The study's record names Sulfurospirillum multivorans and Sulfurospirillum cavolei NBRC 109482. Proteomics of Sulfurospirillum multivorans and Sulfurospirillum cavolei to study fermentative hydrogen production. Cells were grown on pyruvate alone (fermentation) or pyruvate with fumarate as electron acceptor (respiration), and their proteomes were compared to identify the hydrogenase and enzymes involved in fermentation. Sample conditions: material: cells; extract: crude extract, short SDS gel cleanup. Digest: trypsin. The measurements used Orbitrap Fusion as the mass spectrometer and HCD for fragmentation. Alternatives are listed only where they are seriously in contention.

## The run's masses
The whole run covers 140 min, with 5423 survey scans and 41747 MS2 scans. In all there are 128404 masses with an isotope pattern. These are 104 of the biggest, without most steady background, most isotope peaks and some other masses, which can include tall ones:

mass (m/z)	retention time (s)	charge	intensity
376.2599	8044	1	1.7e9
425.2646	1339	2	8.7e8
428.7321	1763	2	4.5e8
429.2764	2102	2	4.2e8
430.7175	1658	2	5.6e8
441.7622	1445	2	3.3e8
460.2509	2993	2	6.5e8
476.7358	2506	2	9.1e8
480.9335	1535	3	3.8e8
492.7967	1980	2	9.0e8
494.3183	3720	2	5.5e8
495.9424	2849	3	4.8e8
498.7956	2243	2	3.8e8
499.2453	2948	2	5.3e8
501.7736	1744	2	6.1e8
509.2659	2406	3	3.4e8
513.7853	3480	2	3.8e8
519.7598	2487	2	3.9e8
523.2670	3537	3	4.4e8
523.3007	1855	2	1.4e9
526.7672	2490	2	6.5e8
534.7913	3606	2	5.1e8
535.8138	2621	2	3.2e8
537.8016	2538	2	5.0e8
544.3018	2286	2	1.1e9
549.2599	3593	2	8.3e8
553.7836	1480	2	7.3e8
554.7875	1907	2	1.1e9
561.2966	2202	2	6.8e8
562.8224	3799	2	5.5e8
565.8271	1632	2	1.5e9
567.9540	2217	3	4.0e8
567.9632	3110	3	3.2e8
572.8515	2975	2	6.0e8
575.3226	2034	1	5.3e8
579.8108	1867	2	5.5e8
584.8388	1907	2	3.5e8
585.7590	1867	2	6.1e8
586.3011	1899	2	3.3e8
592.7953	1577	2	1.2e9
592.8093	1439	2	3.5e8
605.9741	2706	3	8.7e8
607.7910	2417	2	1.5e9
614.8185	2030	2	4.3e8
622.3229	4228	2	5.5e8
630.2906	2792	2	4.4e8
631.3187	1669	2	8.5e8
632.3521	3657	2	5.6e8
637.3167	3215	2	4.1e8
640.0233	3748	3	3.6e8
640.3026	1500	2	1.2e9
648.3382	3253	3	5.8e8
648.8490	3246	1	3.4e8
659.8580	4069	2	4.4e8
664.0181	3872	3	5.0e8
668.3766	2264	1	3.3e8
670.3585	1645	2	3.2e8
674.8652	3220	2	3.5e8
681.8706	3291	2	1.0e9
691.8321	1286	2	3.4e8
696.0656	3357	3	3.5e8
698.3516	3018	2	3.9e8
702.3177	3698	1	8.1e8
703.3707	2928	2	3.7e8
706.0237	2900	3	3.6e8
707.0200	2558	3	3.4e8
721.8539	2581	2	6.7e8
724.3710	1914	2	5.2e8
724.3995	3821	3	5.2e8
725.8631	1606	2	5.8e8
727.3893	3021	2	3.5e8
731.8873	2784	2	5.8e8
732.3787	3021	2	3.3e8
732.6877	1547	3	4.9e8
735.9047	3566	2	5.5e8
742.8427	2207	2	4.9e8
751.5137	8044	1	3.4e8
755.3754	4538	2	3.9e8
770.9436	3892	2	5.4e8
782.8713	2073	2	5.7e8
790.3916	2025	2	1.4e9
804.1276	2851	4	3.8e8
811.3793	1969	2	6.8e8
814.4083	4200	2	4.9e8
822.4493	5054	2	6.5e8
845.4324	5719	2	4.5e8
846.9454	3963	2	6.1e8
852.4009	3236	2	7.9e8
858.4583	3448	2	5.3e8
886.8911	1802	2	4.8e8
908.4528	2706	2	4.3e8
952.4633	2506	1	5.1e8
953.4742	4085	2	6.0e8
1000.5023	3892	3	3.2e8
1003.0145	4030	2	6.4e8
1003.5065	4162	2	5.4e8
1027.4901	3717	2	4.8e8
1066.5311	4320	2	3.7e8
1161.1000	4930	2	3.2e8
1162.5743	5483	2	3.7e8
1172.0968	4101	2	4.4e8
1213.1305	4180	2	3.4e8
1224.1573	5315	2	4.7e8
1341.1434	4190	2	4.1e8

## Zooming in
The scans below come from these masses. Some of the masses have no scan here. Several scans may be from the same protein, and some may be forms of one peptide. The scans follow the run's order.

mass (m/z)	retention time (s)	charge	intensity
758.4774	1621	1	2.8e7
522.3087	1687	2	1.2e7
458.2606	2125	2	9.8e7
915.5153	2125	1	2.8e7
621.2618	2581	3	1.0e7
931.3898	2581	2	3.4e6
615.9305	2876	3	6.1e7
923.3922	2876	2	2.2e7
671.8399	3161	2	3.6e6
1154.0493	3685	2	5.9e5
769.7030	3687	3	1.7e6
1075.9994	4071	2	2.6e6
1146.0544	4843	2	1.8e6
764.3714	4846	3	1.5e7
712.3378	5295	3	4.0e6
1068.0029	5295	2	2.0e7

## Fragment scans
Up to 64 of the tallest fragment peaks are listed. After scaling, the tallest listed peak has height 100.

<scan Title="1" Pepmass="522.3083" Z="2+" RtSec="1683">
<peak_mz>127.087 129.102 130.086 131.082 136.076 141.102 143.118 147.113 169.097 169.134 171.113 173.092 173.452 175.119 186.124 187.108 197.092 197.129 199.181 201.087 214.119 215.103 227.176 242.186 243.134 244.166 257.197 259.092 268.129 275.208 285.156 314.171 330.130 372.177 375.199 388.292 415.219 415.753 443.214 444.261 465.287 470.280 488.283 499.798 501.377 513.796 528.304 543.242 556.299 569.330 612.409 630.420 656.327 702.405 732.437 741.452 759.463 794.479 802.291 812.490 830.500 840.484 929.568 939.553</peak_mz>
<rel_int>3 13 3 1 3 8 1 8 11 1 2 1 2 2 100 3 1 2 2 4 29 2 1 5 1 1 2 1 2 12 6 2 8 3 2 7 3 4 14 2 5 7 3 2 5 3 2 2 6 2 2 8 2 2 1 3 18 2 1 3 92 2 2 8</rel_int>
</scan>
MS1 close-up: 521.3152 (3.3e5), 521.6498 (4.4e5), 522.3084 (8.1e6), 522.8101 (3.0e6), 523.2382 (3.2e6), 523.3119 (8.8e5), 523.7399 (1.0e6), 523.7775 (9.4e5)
Top candidate: NVAEEIIKK
Estimated confidence: near certain, 99%
Could also be: none in contention
Source protein: Elongation factor G (fusA, A0AA86AJA1)
Peaks accounted for:
186.12 a(2)
830.50 y(7)
214.12 b(2)
759.46 y(6)
443.21 internal AEEI
129.10 y(1)-H2O
275.21 y(2)
630.42 y(5)
330.13 internal AEE
147.11 y(1)
388.29 y(3)
285.16 b(3)
465.29 y(8)++
242.19 internal IK
501.38 y(4)
415.75 y(7)++
201.09 internal AE
812.49 y(7)-H2O
130.09 y(1)-NH3
513.80 precursor-NH3++
372.18 internal EEI
741.45 y(6)-H2O
199.18 internal II-CO
257.20 y(2)-H2O
543.24 b(5)
929.57 y(8)
268.13 b(3)-NH3
171.11 internal VA
612.41 y(5)-H2O
656.33 b(6)
143.12 internal VA-CO
259.09 internal EE
243.13 internal EI
173.09 internal AE-CO
197.09 b(2)-NH3
227.18 internal II

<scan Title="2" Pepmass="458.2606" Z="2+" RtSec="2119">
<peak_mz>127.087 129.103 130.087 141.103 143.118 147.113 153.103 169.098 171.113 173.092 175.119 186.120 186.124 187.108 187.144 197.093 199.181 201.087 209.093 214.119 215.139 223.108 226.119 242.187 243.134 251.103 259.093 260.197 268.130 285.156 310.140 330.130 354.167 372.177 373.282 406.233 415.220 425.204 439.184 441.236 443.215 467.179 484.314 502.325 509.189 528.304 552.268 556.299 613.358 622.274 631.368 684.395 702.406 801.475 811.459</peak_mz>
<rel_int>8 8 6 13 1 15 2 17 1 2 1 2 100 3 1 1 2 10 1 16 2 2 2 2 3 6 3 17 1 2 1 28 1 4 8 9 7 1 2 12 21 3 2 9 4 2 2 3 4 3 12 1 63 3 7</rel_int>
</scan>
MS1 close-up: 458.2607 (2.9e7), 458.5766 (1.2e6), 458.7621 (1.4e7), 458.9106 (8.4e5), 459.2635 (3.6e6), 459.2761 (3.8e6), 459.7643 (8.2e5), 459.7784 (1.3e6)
Compared with scan 1, the neutral mass is about 128.10 Da lighter. The peaks in common include that scan's b(2), b(3) and y(1). Moved by the same mass: scan 1's y(3) to 260.20 (y(2) here), y(4) to 373.28 (y(3) here), y(5) to 502.33 (y(4) here), y(6) to 631.37 (y(5) here), y(7) to 702.41 (y(6) here).
Top candidate: NVAEEIIK
Estimated confidence: near certain, 99%
Could also be: none in contention
Source protein: Elongation factor G (fusA, A0AA86AJA1)
Peaks accounted for:
186.12 a(2)
702.41 y(6)
330.13 internal AEE
443.22 internal AEEI
260.20 y(2)
214.12 b(2)
147.11 y(1)
631.37 y(5)
201.09 internal AE
502.33 y(4)
373.28 y(3)
129.10 y(1)-H2O
130.09 y(1)-NH3
613.36 y(5)-H2O
372.18 internal EEI
259.09 internal EE
801.48 y(7)
243.13 internal EI
285.16 b(3)
242.19 y(2)-H2O
484.31 y(4)-H2O
215.14 internal EI-CO
173.09 internal AE-CO
197.09 b(2)-NH3
143.12 internal VA-CO
684.40 y(6)-H2O
171.11 internal VA
354.17 internal EEI-H2O
268.13 b(3)-NH3

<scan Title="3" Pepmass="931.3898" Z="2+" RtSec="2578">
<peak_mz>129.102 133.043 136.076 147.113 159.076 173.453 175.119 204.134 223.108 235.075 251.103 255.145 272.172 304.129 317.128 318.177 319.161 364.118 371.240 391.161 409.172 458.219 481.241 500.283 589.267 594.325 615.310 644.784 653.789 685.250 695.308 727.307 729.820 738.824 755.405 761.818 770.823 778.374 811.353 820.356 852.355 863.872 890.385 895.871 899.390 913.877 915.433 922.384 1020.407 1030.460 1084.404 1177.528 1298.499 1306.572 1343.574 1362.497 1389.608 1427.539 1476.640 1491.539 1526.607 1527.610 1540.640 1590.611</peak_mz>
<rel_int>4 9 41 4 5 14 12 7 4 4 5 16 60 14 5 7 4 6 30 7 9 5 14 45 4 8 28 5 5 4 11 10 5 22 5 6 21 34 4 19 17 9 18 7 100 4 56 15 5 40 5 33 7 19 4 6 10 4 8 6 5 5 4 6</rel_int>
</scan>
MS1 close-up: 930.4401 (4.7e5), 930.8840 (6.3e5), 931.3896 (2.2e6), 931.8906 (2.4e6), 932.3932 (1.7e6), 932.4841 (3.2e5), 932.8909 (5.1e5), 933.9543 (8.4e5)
Top candidate: ASYSM[+15.9949]EFDHYDEVPR
Estimated confidence: near certain, 99%
Could also be: none in contention
Source protein: Elongation factor G (fusA, A0AA86AJA1)
Peaks accounted for:
899.39 precursor-CH4SO++
272.17 y(2)
915.43 y(7)
500.28 y(4)
136.08 imm Y
1030.46 y(8)
778.37 y(6)
1177.53 y(9)
371.24 y(3)
615.31 y(5)
738.82 y(12)-CH4SO++
770.82 y(12)++
820.36 y(13)-CH4SO++
1306.57 y(10)
852.36 y(13)++
255.15 y(2)-NH3
922.38 precursor-H2O++
304.13 b(3)-H2O
175.12 y(1)
695.31 y(11)-CH4SO++
727.31 y(11)++
1389.61 y(11)-CH4SO
409.17 b(4)
863.87 y(14)-CH4SO++
1476.64 y(12)-CH4SO
895.87 y(14)++
1298.50 b(11)-CH4SO
391.16 b(4)-H2O
1362.50 b(11)
1491.54 b(12)
1590.61 b(13)
761.82 y(12)-H2O++
364.12 internal SM[+15.9949]E
458.22 y(7)++
159.08 b(2)
1527.61 b(13)-CH4SO isotope
644.78 y(10)-H2O++
1526.61 b(13)-CH4SO
251.10 internal SY
653.79 y(10)++
1084.40 b(9)
1020.41 b(9)-CH4SO
235.08 internal SM[+15.9949]
1427.54 b(12)-CH4SO
589.27 y(9)++
685.25 b(6)
223.11 internal SY-CO
1540.64 y(12)

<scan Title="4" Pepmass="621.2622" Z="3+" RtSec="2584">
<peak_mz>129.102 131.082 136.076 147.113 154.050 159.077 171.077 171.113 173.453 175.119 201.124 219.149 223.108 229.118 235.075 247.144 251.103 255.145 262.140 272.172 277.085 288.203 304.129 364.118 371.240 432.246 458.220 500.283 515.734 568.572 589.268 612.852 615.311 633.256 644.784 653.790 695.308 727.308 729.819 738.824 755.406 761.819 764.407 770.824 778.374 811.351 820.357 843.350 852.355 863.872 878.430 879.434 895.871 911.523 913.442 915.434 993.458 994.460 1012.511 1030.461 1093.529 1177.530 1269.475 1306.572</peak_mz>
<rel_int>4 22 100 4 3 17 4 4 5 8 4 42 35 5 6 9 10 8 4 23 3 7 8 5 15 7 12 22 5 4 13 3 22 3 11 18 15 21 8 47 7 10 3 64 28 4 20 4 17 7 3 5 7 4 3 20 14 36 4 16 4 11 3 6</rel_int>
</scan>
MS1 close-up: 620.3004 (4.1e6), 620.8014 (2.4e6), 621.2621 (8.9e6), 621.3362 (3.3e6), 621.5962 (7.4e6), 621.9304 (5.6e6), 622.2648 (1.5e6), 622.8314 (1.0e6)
Same neutral mass as scan 3, in a different charge state and at about the same time. Shared peaks include that scan's y(9), y(9)++, y(10), y(10)++, y(11)++, y(12)++, y(13)++ and y(14)++.
Top candidate: ASYSM[+15.9949]EFDHYDEVPR
Estimated confidence: near certain, 99%
Could also be: none in contention
Source protein: Elongation factor G (fusA, A0AA86AJA1)
Peaks accounted for:
136.08 imm Y
770.82 y(12)++
738.82 y(12)-CH4SO++
223.11 internal SY-CO
778.37 y(6)
272.17 y(2)
131.08 a(2)
615.31 y(5)
500.28 y(4)
727.31 y(11)++
915.43 y(7)
820.36 y(13)-CH4SO++
653.79 y(10)++
159.08 b(2)
852.36 y(13)++
1030.46 y(8)
695.31 y(11)-CH4SO++
371.24 y(3)
589.27 y(9)++
458.22 y(7)++
1177.53 y(9)
644.78 y(10)-H2O++
251.10 internal SY
761.82 y(12)-H2O++
304.13 b(3)-H2O
255.15 y(2)-NH3
175.12 y(1)
895.87 y(14)++
863.87 y(14)-CH4SO++
1306.57 y(10)
235.08 internal SM[+15.9949]
515.73 y(8)++
364.12 internal SM[+15.9949]E
229.12 internal EV
201.12 internal EV-CO
843.35 y(13)-H2O++
568.57 y(13)+++
277.09 internal M[+15.9949]E

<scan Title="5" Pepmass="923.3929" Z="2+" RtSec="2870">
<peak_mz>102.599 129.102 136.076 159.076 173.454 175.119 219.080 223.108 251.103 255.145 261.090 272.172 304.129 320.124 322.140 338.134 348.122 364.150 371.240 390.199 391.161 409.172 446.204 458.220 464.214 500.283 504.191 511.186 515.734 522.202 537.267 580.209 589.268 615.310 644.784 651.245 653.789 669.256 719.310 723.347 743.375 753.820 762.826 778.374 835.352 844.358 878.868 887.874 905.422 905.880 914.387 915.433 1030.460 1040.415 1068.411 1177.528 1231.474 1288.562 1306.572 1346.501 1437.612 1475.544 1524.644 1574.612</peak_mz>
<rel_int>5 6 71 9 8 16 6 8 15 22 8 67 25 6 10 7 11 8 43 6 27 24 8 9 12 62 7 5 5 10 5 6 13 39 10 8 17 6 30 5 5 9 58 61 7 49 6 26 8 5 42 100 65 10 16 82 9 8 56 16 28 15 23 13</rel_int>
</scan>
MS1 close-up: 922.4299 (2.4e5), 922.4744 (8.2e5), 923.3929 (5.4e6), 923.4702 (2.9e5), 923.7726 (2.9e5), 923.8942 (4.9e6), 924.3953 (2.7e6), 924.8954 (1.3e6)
Against scan 4, the neutral mass is about 15.99 Da lighter. The peaks in common include scan 4's y(7), y(7)++, y(8), y(8)++, y(9), y(9)++, y(10) and y(10)++. Moved by the same mass, divided by the ion's charge: scan 4's y(11)++ to 719.31, y(12)++ to 762.83, y(13)++ to 844.36, y(14)++ to 887.87.
Top candidate: ASYSMEFDHYDEVPR
Estimated confidence: near certain, 99%
Could also be: none in contention
Source protein: Elongation factor G (fusA, A0AA86AJA1)
Peaks accounted for:
915.43 y(7)
1177.53 y(9)
136.08 imm Y
272.17 y(2)
1030.46 y(8)
500.28 y(4)
778.37 y(6)
762.83 y(12)++
1306.57 y(10)
844.36 y(13)++
371.24 y(3)
914.39 precursor-H2O++
615.31 y(5)
719.31 y(11)++
1437.61 y(11)
391.16 b(4)-H2O
887.87 y(14)++
304.13 b(3)-H2O
409.17 b(4)
1524.64 y(12)
255.15 y(2)-NH3
653.79 y(10)++
1346.50 b(11)
1068.41 b(9)
175.12 y(1)
1475.54 b(12)
251.10 internal SY
1574.61 b(13)
589.27 y(9)++
348.12 internal SME
644.78 y(10)-H2O++
522.20 b(5)-H2O
322.14 b(3)
1040.42 a(9)
458.22 y(7)++
753.82 y(12)-H2O++
159.08 b(2)
1231.47 b(10)
261.09 internal ME
651.25 b(6)-H2O
1288.56 y(10)-H2O
223.11 internal SY-CO
835.35 y(13)-H2O++
338.13 internal SYS
219.08 internal SM
669.26 b(6)
320.12 internal SYS-H2O
878.87 y(14)-H2O++
511.19 internal YSME
515.73 y(8)++

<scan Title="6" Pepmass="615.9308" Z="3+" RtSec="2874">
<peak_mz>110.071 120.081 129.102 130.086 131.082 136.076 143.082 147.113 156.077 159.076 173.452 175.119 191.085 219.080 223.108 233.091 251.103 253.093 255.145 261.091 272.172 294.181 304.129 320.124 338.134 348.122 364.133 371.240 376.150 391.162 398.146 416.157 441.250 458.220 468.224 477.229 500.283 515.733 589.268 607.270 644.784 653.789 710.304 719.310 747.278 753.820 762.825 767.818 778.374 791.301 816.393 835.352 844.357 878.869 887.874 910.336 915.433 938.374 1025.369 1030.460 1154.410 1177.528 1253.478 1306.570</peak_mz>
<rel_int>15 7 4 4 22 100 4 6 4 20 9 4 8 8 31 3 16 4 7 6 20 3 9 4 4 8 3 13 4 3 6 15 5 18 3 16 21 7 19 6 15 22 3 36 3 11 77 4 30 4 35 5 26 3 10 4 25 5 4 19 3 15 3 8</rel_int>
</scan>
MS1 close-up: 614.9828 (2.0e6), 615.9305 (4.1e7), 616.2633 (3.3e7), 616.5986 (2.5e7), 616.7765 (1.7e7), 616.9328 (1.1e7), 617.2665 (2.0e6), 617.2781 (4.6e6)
The same neutral mass as scan 5, in a different charge state and at about the same time. Recurring here: that scan's y(9), y(9)++, y(10), y(10)++, y(11)++, y(12)++, y(13)++ and y(14)++.
Top candidate: ASYSMEFDHYDEVPR
Estimated confidence: near certain, 99%
Could also be: none in contention
Source protein: Elongation factor G (fusA, A0AA86AJA1)
Peaks accounted for:
136.08 imm Y
762.83 y(12)++
719.31 y(11)++
223.11 internal SY-CO
778.37 y(6)
844.36 y(13)++
915.43 y(7)
653.79 y(10)++
131.08 a(2)
500.28 y(4)
272.17 y(2)
159.08 b(2)
1030.46 y(8)
589.27 y(9)++
458.22 y(7)++
251.10 internal SY
1177.53 y(9)
644.78 y(10)-H2O++
110.07 imm H
371.24 y(3)
753.82 y(12)-H2O++
887.87 y(14)++
304.13 b(3)-H2O
219.08 internal SM
348.12 internal SME
191.09 internal SM-CO
1306.57 y(10)
255.15 y(2)-NH3
120.08 imm F
515.73 y(8)++
261.09 internal ME
835.35 y(13)-H2O++
175.12 y(1)
253.09 internal DH
338.13 internal SYS
320.12 internal SYS-H2O
233.09 internal SY-H2O
391.16 b(4)-H2O
878.87 y(14)-H2O++
710.30 y(11)-H2O++
Likely interfering peptide: YDHPYDFFK, charge 2, m/z 616.28; its peaks: y(1) 147.11, y(2) 294.18, b(3) 416.16, y(3) 441.25, b(6) 791.30, y(6) 816.39, b(7) 938.37

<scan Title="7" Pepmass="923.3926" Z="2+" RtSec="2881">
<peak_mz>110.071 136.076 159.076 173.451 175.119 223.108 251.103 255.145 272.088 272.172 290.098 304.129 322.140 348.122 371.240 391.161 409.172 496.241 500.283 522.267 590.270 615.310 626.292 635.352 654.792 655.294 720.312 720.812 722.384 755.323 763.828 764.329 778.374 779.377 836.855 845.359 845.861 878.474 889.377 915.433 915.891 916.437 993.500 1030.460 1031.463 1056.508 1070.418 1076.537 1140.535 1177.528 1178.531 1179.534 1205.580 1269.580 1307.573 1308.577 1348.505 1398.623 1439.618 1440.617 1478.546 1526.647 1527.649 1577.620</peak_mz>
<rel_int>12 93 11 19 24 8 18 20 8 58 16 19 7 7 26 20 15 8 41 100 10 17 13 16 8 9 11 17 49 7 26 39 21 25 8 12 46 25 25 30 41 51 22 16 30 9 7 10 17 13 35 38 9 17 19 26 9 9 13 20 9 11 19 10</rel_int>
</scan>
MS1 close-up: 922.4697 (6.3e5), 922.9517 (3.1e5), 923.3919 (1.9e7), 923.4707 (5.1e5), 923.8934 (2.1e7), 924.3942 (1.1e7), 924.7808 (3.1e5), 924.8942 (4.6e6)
Same neutral mass as scan 6, in a different charge state and at about the same time. Shared peaks include that scan's y(1), y(2), y(3), y(4), y(6), y(7), y(8) and y(9).
Top candidate: ASYSMEFDHYDEVPR
Estimated confidence: near certain, 98%
Could also be: none in contention
Source protein: Elongation factor G (fusA, A0AA86AJA1)
Peaks accounted for:
136.08 imm Y
272.17 y(2)
500.28 y(4)
915.43 y(7)
371.24 y(3)
175.12 y(1)
778.37 y(6)
391.16 b(4)-H2O
255.15 y(2)-NH3
304.13 b(3)-H2O
615.31 y(5)
1030.46 y(8)
409.17 b(4)
1177.53 y(9)
110.07 imm H
159.08 b(2)
322.14 b(3)
348.12 internal SME

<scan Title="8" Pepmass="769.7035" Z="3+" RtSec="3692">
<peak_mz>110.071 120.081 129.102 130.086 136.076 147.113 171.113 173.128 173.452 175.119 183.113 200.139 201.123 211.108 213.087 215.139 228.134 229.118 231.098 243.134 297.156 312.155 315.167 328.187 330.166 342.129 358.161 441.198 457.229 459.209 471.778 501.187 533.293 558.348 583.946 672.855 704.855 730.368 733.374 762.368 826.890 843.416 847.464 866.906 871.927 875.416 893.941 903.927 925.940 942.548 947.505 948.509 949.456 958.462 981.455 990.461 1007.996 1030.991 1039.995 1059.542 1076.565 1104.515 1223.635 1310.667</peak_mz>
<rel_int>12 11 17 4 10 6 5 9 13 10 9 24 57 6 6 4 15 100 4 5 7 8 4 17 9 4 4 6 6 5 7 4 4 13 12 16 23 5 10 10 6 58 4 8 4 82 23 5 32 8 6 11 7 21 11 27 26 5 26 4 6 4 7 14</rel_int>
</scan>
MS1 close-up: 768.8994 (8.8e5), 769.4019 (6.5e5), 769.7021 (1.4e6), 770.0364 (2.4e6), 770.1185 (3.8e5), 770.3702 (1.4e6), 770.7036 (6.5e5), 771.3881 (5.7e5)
Top candidate: VEVETPEDFM[+15.9949]GDVIGDLNRR
Estimated confidence: near certain, 99%
Could also be: none in contention
Source protein: Elongation factor G (fusA, A0AA86AJA1)
Peaks accounted for:
229.12 b(2)
875.42 y(15)++
843.42 y(15)-CH4SO++
201.12 a(2)
925.94 y(16)++
990.46 y(17)++
1040.00 y(18)++
1008.00 y(18)-CH4SO++
200.14 internal LN-CO
893.94 y(16)-CH4SO++
704.86 y(12)++
958.46 y(17)-CH4SO++
328.19 b(3)
672.86 y(12)-CH4SO++
228.13 internal LN
558.35 y(4)
120.08 imm F
981.46 y(17)-H2O++
175.12 y(1)
762.37 y(13)++
330.17 internal VET
942.55 y(8)
866.91 y(15)-NH3++
312.16 internal VET-H2O
471.78 y(8)++
826.89 y(14)++
213.09 internal ET-H2O
211.11 b(2)-H2O
457.23 b(4)
730.37 y(13)-CH4SO++
171.11 internal IG
459.21 internal EVET
1030.99 y(18)-H2O++
1104.52 y(19)++
358.16 internal EVE
231.10 internal ET
342.13 internal PED

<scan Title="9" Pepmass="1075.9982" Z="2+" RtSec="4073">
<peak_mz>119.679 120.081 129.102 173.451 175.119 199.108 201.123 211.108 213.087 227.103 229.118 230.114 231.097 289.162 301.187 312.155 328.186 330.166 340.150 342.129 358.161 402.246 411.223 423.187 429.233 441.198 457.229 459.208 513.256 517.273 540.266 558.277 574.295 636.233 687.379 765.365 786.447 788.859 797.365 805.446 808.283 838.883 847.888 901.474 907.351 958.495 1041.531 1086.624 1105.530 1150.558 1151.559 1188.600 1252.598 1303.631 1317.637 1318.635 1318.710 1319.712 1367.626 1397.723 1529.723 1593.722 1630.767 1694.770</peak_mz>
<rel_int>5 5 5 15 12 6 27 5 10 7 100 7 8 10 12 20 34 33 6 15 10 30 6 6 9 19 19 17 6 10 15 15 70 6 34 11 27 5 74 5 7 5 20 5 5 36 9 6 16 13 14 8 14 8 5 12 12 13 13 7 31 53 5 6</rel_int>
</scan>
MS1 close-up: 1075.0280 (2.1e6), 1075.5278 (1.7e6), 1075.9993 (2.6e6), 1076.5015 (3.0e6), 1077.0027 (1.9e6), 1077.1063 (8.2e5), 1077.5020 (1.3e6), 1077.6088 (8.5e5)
Against scan 8, the neutral mass is about 156.11 Da lighter. Recurring here: that scan's b(2), b(3), b(4) and y(1). Moved by the same mass, divided by the ion's charge: scan 8's y(4) to 402.25 (y(3) here), y(8) to 786.45 (y(7) here), y(15)++ to 797.37 (y(14)++ here), y(16)++ to 847.89 (y(15)++ here).
Top candidate: VEVETPEDFM[+15.9949]GDVIGDLNR
Estimated confidence: near certain, 99%
Could also be: none in contention
Source protein: Elongation factor G (fusA, A0AA86AJA1)
Peaks accounted for:
229.12 b(2)
797.37 y(14)++
574.30 y(5)
1593.72 y(14)
958.50 y(9)
328.19 b(3)
687.38 y(6)
330.17 internal VET
1529.72 y(14)-CH4SO
402.25 y(3)
201.12 a(2)
786.45 y(7)
312.16 internal VET-H2O
847.89 y(15)++
457.23 b(4)
459.21 internal EVET
1105.53 y(10)
558.28 b(5)
540.27 b(5)-H2O
342.13 internal PED
1252.60 y(11)
1367.63 y(12)
175.12 y(1)
765.37 y(14)-CH4SO++
213.09 internal ET-H2O
517.27 y(4)
358.16 internal EVE
289.16 y(2)
429.23 a(4)
1041.53 y(10)-CH4SO
231.10 internal ET
1188.60 y(11)-CH4SO
1303.63 y(12)-CH4SO
227.10 internal PE
199.11 internal TP
1694.77 y(15)
340.15 internal EVE-H2O
636.23 internal PEDFM[+15.9949]
901.47 y(8)
211.11 b(2)-H2O
1630.77 y(15)-CH4SO
838.88 y(15)-H2O++
120.08 imm F

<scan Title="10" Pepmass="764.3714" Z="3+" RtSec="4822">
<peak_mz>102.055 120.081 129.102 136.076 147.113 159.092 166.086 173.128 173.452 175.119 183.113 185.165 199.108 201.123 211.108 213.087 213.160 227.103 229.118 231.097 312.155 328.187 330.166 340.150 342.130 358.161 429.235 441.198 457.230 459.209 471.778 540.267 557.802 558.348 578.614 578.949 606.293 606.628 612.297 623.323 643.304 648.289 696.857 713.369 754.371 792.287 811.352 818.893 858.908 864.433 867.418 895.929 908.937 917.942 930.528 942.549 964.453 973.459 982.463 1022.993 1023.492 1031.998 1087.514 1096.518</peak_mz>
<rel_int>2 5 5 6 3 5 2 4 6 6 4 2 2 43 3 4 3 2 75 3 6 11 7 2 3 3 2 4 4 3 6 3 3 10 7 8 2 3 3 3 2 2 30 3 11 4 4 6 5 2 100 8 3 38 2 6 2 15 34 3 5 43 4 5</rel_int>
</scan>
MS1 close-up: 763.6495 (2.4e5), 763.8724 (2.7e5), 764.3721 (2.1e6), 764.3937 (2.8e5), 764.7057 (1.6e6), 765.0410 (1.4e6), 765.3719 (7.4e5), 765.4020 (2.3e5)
Compared with scan 8, this peptide measures about 16.00 Da lighter. Shared peaks include scan 8's b(2), b(3), b(4), y(1), y(4), y(8) and y(8)++. Moved by the same mass, divided by the ion's charge: scan 8's y(12)++ to 696.86, y(13)++ to 754.37, y(14)++ to 818.89, y(15)++ to 867.42, y(16)++ to 917.94.
Top candidate: VEVETPEDFMGDVIGDLNRR
Estimated confidence: near certain, 99%
Could also be: none in contention
Source protein: Elongation factor G (fusA, A0AA86AJA1)
Peaks accounted for:
867.42 y(15)++
229.12 b(2)
1032.00 y(18)++
201.12 a(2)
917.94 y(16)++
982.46 y(17)++
696.86 y(12)++
973.46 y(17)-H2O++
754.37 y(13)++
328.19 b(3)
558.35 y(4)
330.17 internal VET
175.12 y(1)
471.78 y(8)++
818.89 y(14)++
312.16 internal VET-H2O
942.55 y(8)
858.91 y(15)-NH3++
1096.52 y(19)++
1023.49 y(18)-NH3++
120.08 imm F
457.23 b(4)
1087.51 y(19)-H2O++
213.09 internal ET-H2O
358.16 internal EVE
908.94 y(16)-H2O++
1022.99 y(18)-H2O++
459.21 internal EVET
342.13 internal PED
713.37 y(6)-NH3
623.32 y(11)++
213.16 internal VI
211.11 b(2)-H2O
231.10 internal ET
540.27 b(5)-H2O
557.80 y(10)++
429.24 a(4)
227.10 internal PE
199.11 internal TP
102.06 imm E
340.15 internal EVE-H2O
185.17 internal VI-CO

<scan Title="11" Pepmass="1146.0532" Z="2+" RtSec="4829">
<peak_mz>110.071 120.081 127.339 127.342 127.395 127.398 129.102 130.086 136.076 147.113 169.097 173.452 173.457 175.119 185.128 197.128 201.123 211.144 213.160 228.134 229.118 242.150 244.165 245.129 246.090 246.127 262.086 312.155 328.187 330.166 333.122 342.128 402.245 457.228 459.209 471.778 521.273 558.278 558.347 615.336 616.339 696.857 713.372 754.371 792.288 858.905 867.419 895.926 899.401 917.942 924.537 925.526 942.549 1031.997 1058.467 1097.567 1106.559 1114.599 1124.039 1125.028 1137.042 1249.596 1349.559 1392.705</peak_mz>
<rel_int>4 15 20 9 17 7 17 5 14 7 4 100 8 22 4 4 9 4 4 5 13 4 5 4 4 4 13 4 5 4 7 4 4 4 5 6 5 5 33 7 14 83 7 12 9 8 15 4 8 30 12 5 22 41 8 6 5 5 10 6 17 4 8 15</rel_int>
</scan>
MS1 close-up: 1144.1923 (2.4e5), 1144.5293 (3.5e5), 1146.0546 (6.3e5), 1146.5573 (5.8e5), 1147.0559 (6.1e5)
Same neutral mass as scan 10, in a different charge state and at about the same time. The peaks in common include that scan's y(1), y(4), y(8), y(12)++, y(13)++, y(15)++, y(16)++ and y(18)++.
Top candidate: VEVETPEDFMGDVIGDLNRR
Estimated confidence: near certain, 99%
Could also be: none in contention
Source protein: Elongation factor G (fusA, A0AA86AJA1)
Peaks accounted for:
696.86 y(12)++
1032.00 y(18)++
558.35 y(4)
917.94 y(16)++
175.12 y(1)
942.55 y(8)
1137.04 precursor-H2O++
1392.71 y(12)
867.42 y(15)++
120.08 imm F
229.12 b(2)
924.54 y(8)-H2O
754.37 y(13)++
201.12 a(2)
899.40 b(8)
858.91 y(15)-NH3++
1349.56 b(12)
713.37 y(6)-NH3
1097.57 y(10)-NH3
459.21 internal EVET
558.28 b(5)
328.19 b(3)
1114.60 y(10)
925.53 y(8)-NH3
228.13 internal LN
330.17 internal VET
312.16 internal VET-H2O
457.23 b(4)
342.13 internal PED
213.16 internal VI

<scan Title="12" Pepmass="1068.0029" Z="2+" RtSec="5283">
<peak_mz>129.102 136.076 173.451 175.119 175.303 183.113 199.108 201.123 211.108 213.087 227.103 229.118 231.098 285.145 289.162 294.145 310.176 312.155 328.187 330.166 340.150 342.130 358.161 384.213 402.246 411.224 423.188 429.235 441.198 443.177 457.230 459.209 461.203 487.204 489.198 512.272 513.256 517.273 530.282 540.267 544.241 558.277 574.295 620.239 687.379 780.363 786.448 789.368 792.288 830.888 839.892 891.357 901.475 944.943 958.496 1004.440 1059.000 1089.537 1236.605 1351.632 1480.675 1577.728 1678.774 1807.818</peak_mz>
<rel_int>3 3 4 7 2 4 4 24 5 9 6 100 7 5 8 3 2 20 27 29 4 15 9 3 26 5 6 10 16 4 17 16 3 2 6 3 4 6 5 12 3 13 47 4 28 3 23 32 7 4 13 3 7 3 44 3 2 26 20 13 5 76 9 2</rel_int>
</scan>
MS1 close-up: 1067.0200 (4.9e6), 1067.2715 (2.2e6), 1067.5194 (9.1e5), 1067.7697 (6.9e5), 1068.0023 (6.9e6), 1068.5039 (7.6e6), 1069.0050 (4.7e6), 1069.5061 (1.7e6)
Relative to scan 9, the neutral mass is about 15.99 Da lighter. Recurring here: scan 9's y(2), y(3), y(4), y(5), y(6), y(7), y(8) and y(9). Shifted by that mass, divided by the ion's charge: scan 9's y(10) to 1089.54, y(11) to 1236.61, y(12) to 1351.63, y(14) to 1577.73, y(14)++ to 789.37.
Top candidate: VEVETPEDFMGDVIGDLNR
Estimated confidence: near certain, 99%
Could also be: none in contention
Source protein: Elongation factor G (fusA, A0AA86AJA1)
Peaks accounted for:
229.12 b(2)
1577.73 y(14)
574.30 y(5)
958.50 y(9)
789.37 y(14)++
330.17 internal VET
687.38 y(6)
328.19 b(3)
1089.54 y(10)
402.25 y(3)
201.12 a(2)
786.45 y(7)
312.16 internal VET-H2O
1236.61 y(11)
457.23 b(4)
459.21 internal EVET
342.13 internal PED
839.89 y(15)++
1351.63 y(12)
558.28 b(5)
540.27 b(5)-H2O
429.24 a(4)
1678.77 y(15)
358.16 internal EVE
213.09 internal ET-H2O
289.16 y(2)
175.12 y(1)
901.48 y(8)
231.10 internal ET
489.20 internal PEDF
227.10 internal PE
517.27 y(4)
1480.68 y(13)
211.11 b(2)-H2O
530.28 a(5)
340.15 internal EVE-H2O
199.11 internal TP
620.24 internal PEDFM
443.18 internal TPED
830.89 y(15)-H2O++
944.94 y(17)-H2O++
780.36 y(14)-H2O++
1807.82 y(16)
1059.00 precursor-H2O++
310.18 b(3)-H2O

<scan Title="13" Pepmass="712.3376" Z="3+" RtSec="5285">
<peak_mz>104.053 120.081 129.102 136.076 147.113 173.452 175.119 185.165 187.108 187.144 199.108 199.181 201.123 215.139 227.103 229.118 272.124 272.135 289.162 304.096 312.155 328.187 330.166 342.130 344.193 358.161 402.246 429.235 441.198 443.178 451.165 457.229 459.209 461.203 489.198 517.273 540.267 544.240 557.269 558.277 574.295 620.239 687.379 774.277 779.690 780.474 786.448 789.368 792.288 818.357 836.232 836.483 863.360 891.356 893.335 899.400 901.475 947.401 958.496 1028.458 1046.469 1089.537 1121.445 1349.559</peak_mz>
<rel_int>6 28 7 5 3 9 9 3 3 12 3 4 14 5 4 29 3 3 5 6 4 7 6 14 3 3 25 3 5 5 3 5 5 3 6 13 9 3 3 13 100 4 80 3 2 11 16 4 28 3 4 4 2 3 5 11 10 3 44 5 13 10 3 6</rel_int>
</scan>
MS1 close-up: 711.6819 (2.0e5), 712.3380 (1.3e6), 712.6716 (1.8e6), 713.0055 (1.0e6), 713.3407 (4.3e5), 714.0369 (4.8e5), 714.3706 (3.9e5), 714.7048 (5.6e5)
The same neutral mass as scan 12, at another charge and at about the same time. Recurring here: that scan's y(4), y(5), y(6), y(7), y(8), y(9), y(10) and y(14)++.
Top candidate: VEVETPEDFMGDVIGDLNR
Estimated confidence: near certain, 99%
Could also be: none in contention
Source protein: Elongation factor G (fusA, A0AA86AJA1)
Peaks accounted for:
574.30 y(5)
687.38 y(6)
958.50 y(9)
229.12 b(2)
120.08 imm F
402.25 y(3)
786.45 y(7)
342.13 internal PED
201.12 a(2)
1046.47 b(9)
517.27 y(4)
558.28 b(5)
899.40 b(8)
1089.54 y(10)
901.48 y(8)
175.12 y(1)
540.27 b(5)-H2O
328.19 b(3)
330.17 internal VET
304.10 internal MGD
489.20 internal PEDF
104.05 imm M
1349.56 b(12)
289.16 y(2)
459.21 internal EVET
1028.46 b(9)-H2O
443.18 internal TPED
457.23 b(4)
312.16 internal VET-H2O
620.24 internal PEDFM
227.10 internal PE
789.37 y(14)++
272.12 internal GDV
344.19 y(6)++
272.14 y(2)-NH3
557.27 y(5)-NH3
199.11 internal TP
429.24 a(4)
358.16 internal EVE
451.17 internal DFMG

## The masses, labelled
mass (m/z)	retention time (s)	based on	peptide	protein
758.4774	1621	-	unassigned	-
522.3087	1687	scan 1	NVAEEIIKK	fusA
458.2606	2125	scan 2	NVAEEIIK	fusA
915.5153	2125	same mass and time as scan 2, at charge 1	NVAEEIIK	fusA
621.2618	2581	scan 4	ASYSM[+15.9949]EFDHYDEVPR	fusA
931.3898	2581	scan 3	ASYSM[+15.9949]EFDHYDEVPR	fusA
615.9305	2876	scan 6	ASYSMEFDHYDEVPR	fusA
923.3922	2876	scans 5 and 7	ASYSMEFDHYDEVPR	fusA
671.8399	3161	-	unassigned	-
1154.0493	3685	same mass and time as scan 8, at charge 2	VEVETPEDFM[+15.9949]GDVIGDLNRR	fusA
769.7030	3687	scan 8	VEVETPEDFM[+15.9949]GDVIGDLNRR	fusA
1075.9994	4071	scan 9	VEVETPEDFM[+15.9949]GDVIGDLNR	fusA
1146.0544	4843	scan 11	VEVETPEDFMGDVIGDLNRR	fusA
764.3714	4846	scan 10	VEVETPEDFMGDVIGDLNRR	fusA
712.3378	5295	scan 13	VEVETPEDFMGDVIGDLNR	fusA
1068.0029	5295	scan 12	VEVETPEDFMGDVIGDLNR	fusA

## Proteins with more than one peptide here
- Scans 1, 2, 3, 4, 5, 6, 7, 8, 9, 10, 11, 12 and 13: 5 peptides of Elongation factor G (fusA, A0AA86AJA1). These scans cover residues 607-626 and 666-689 of its 692 residues.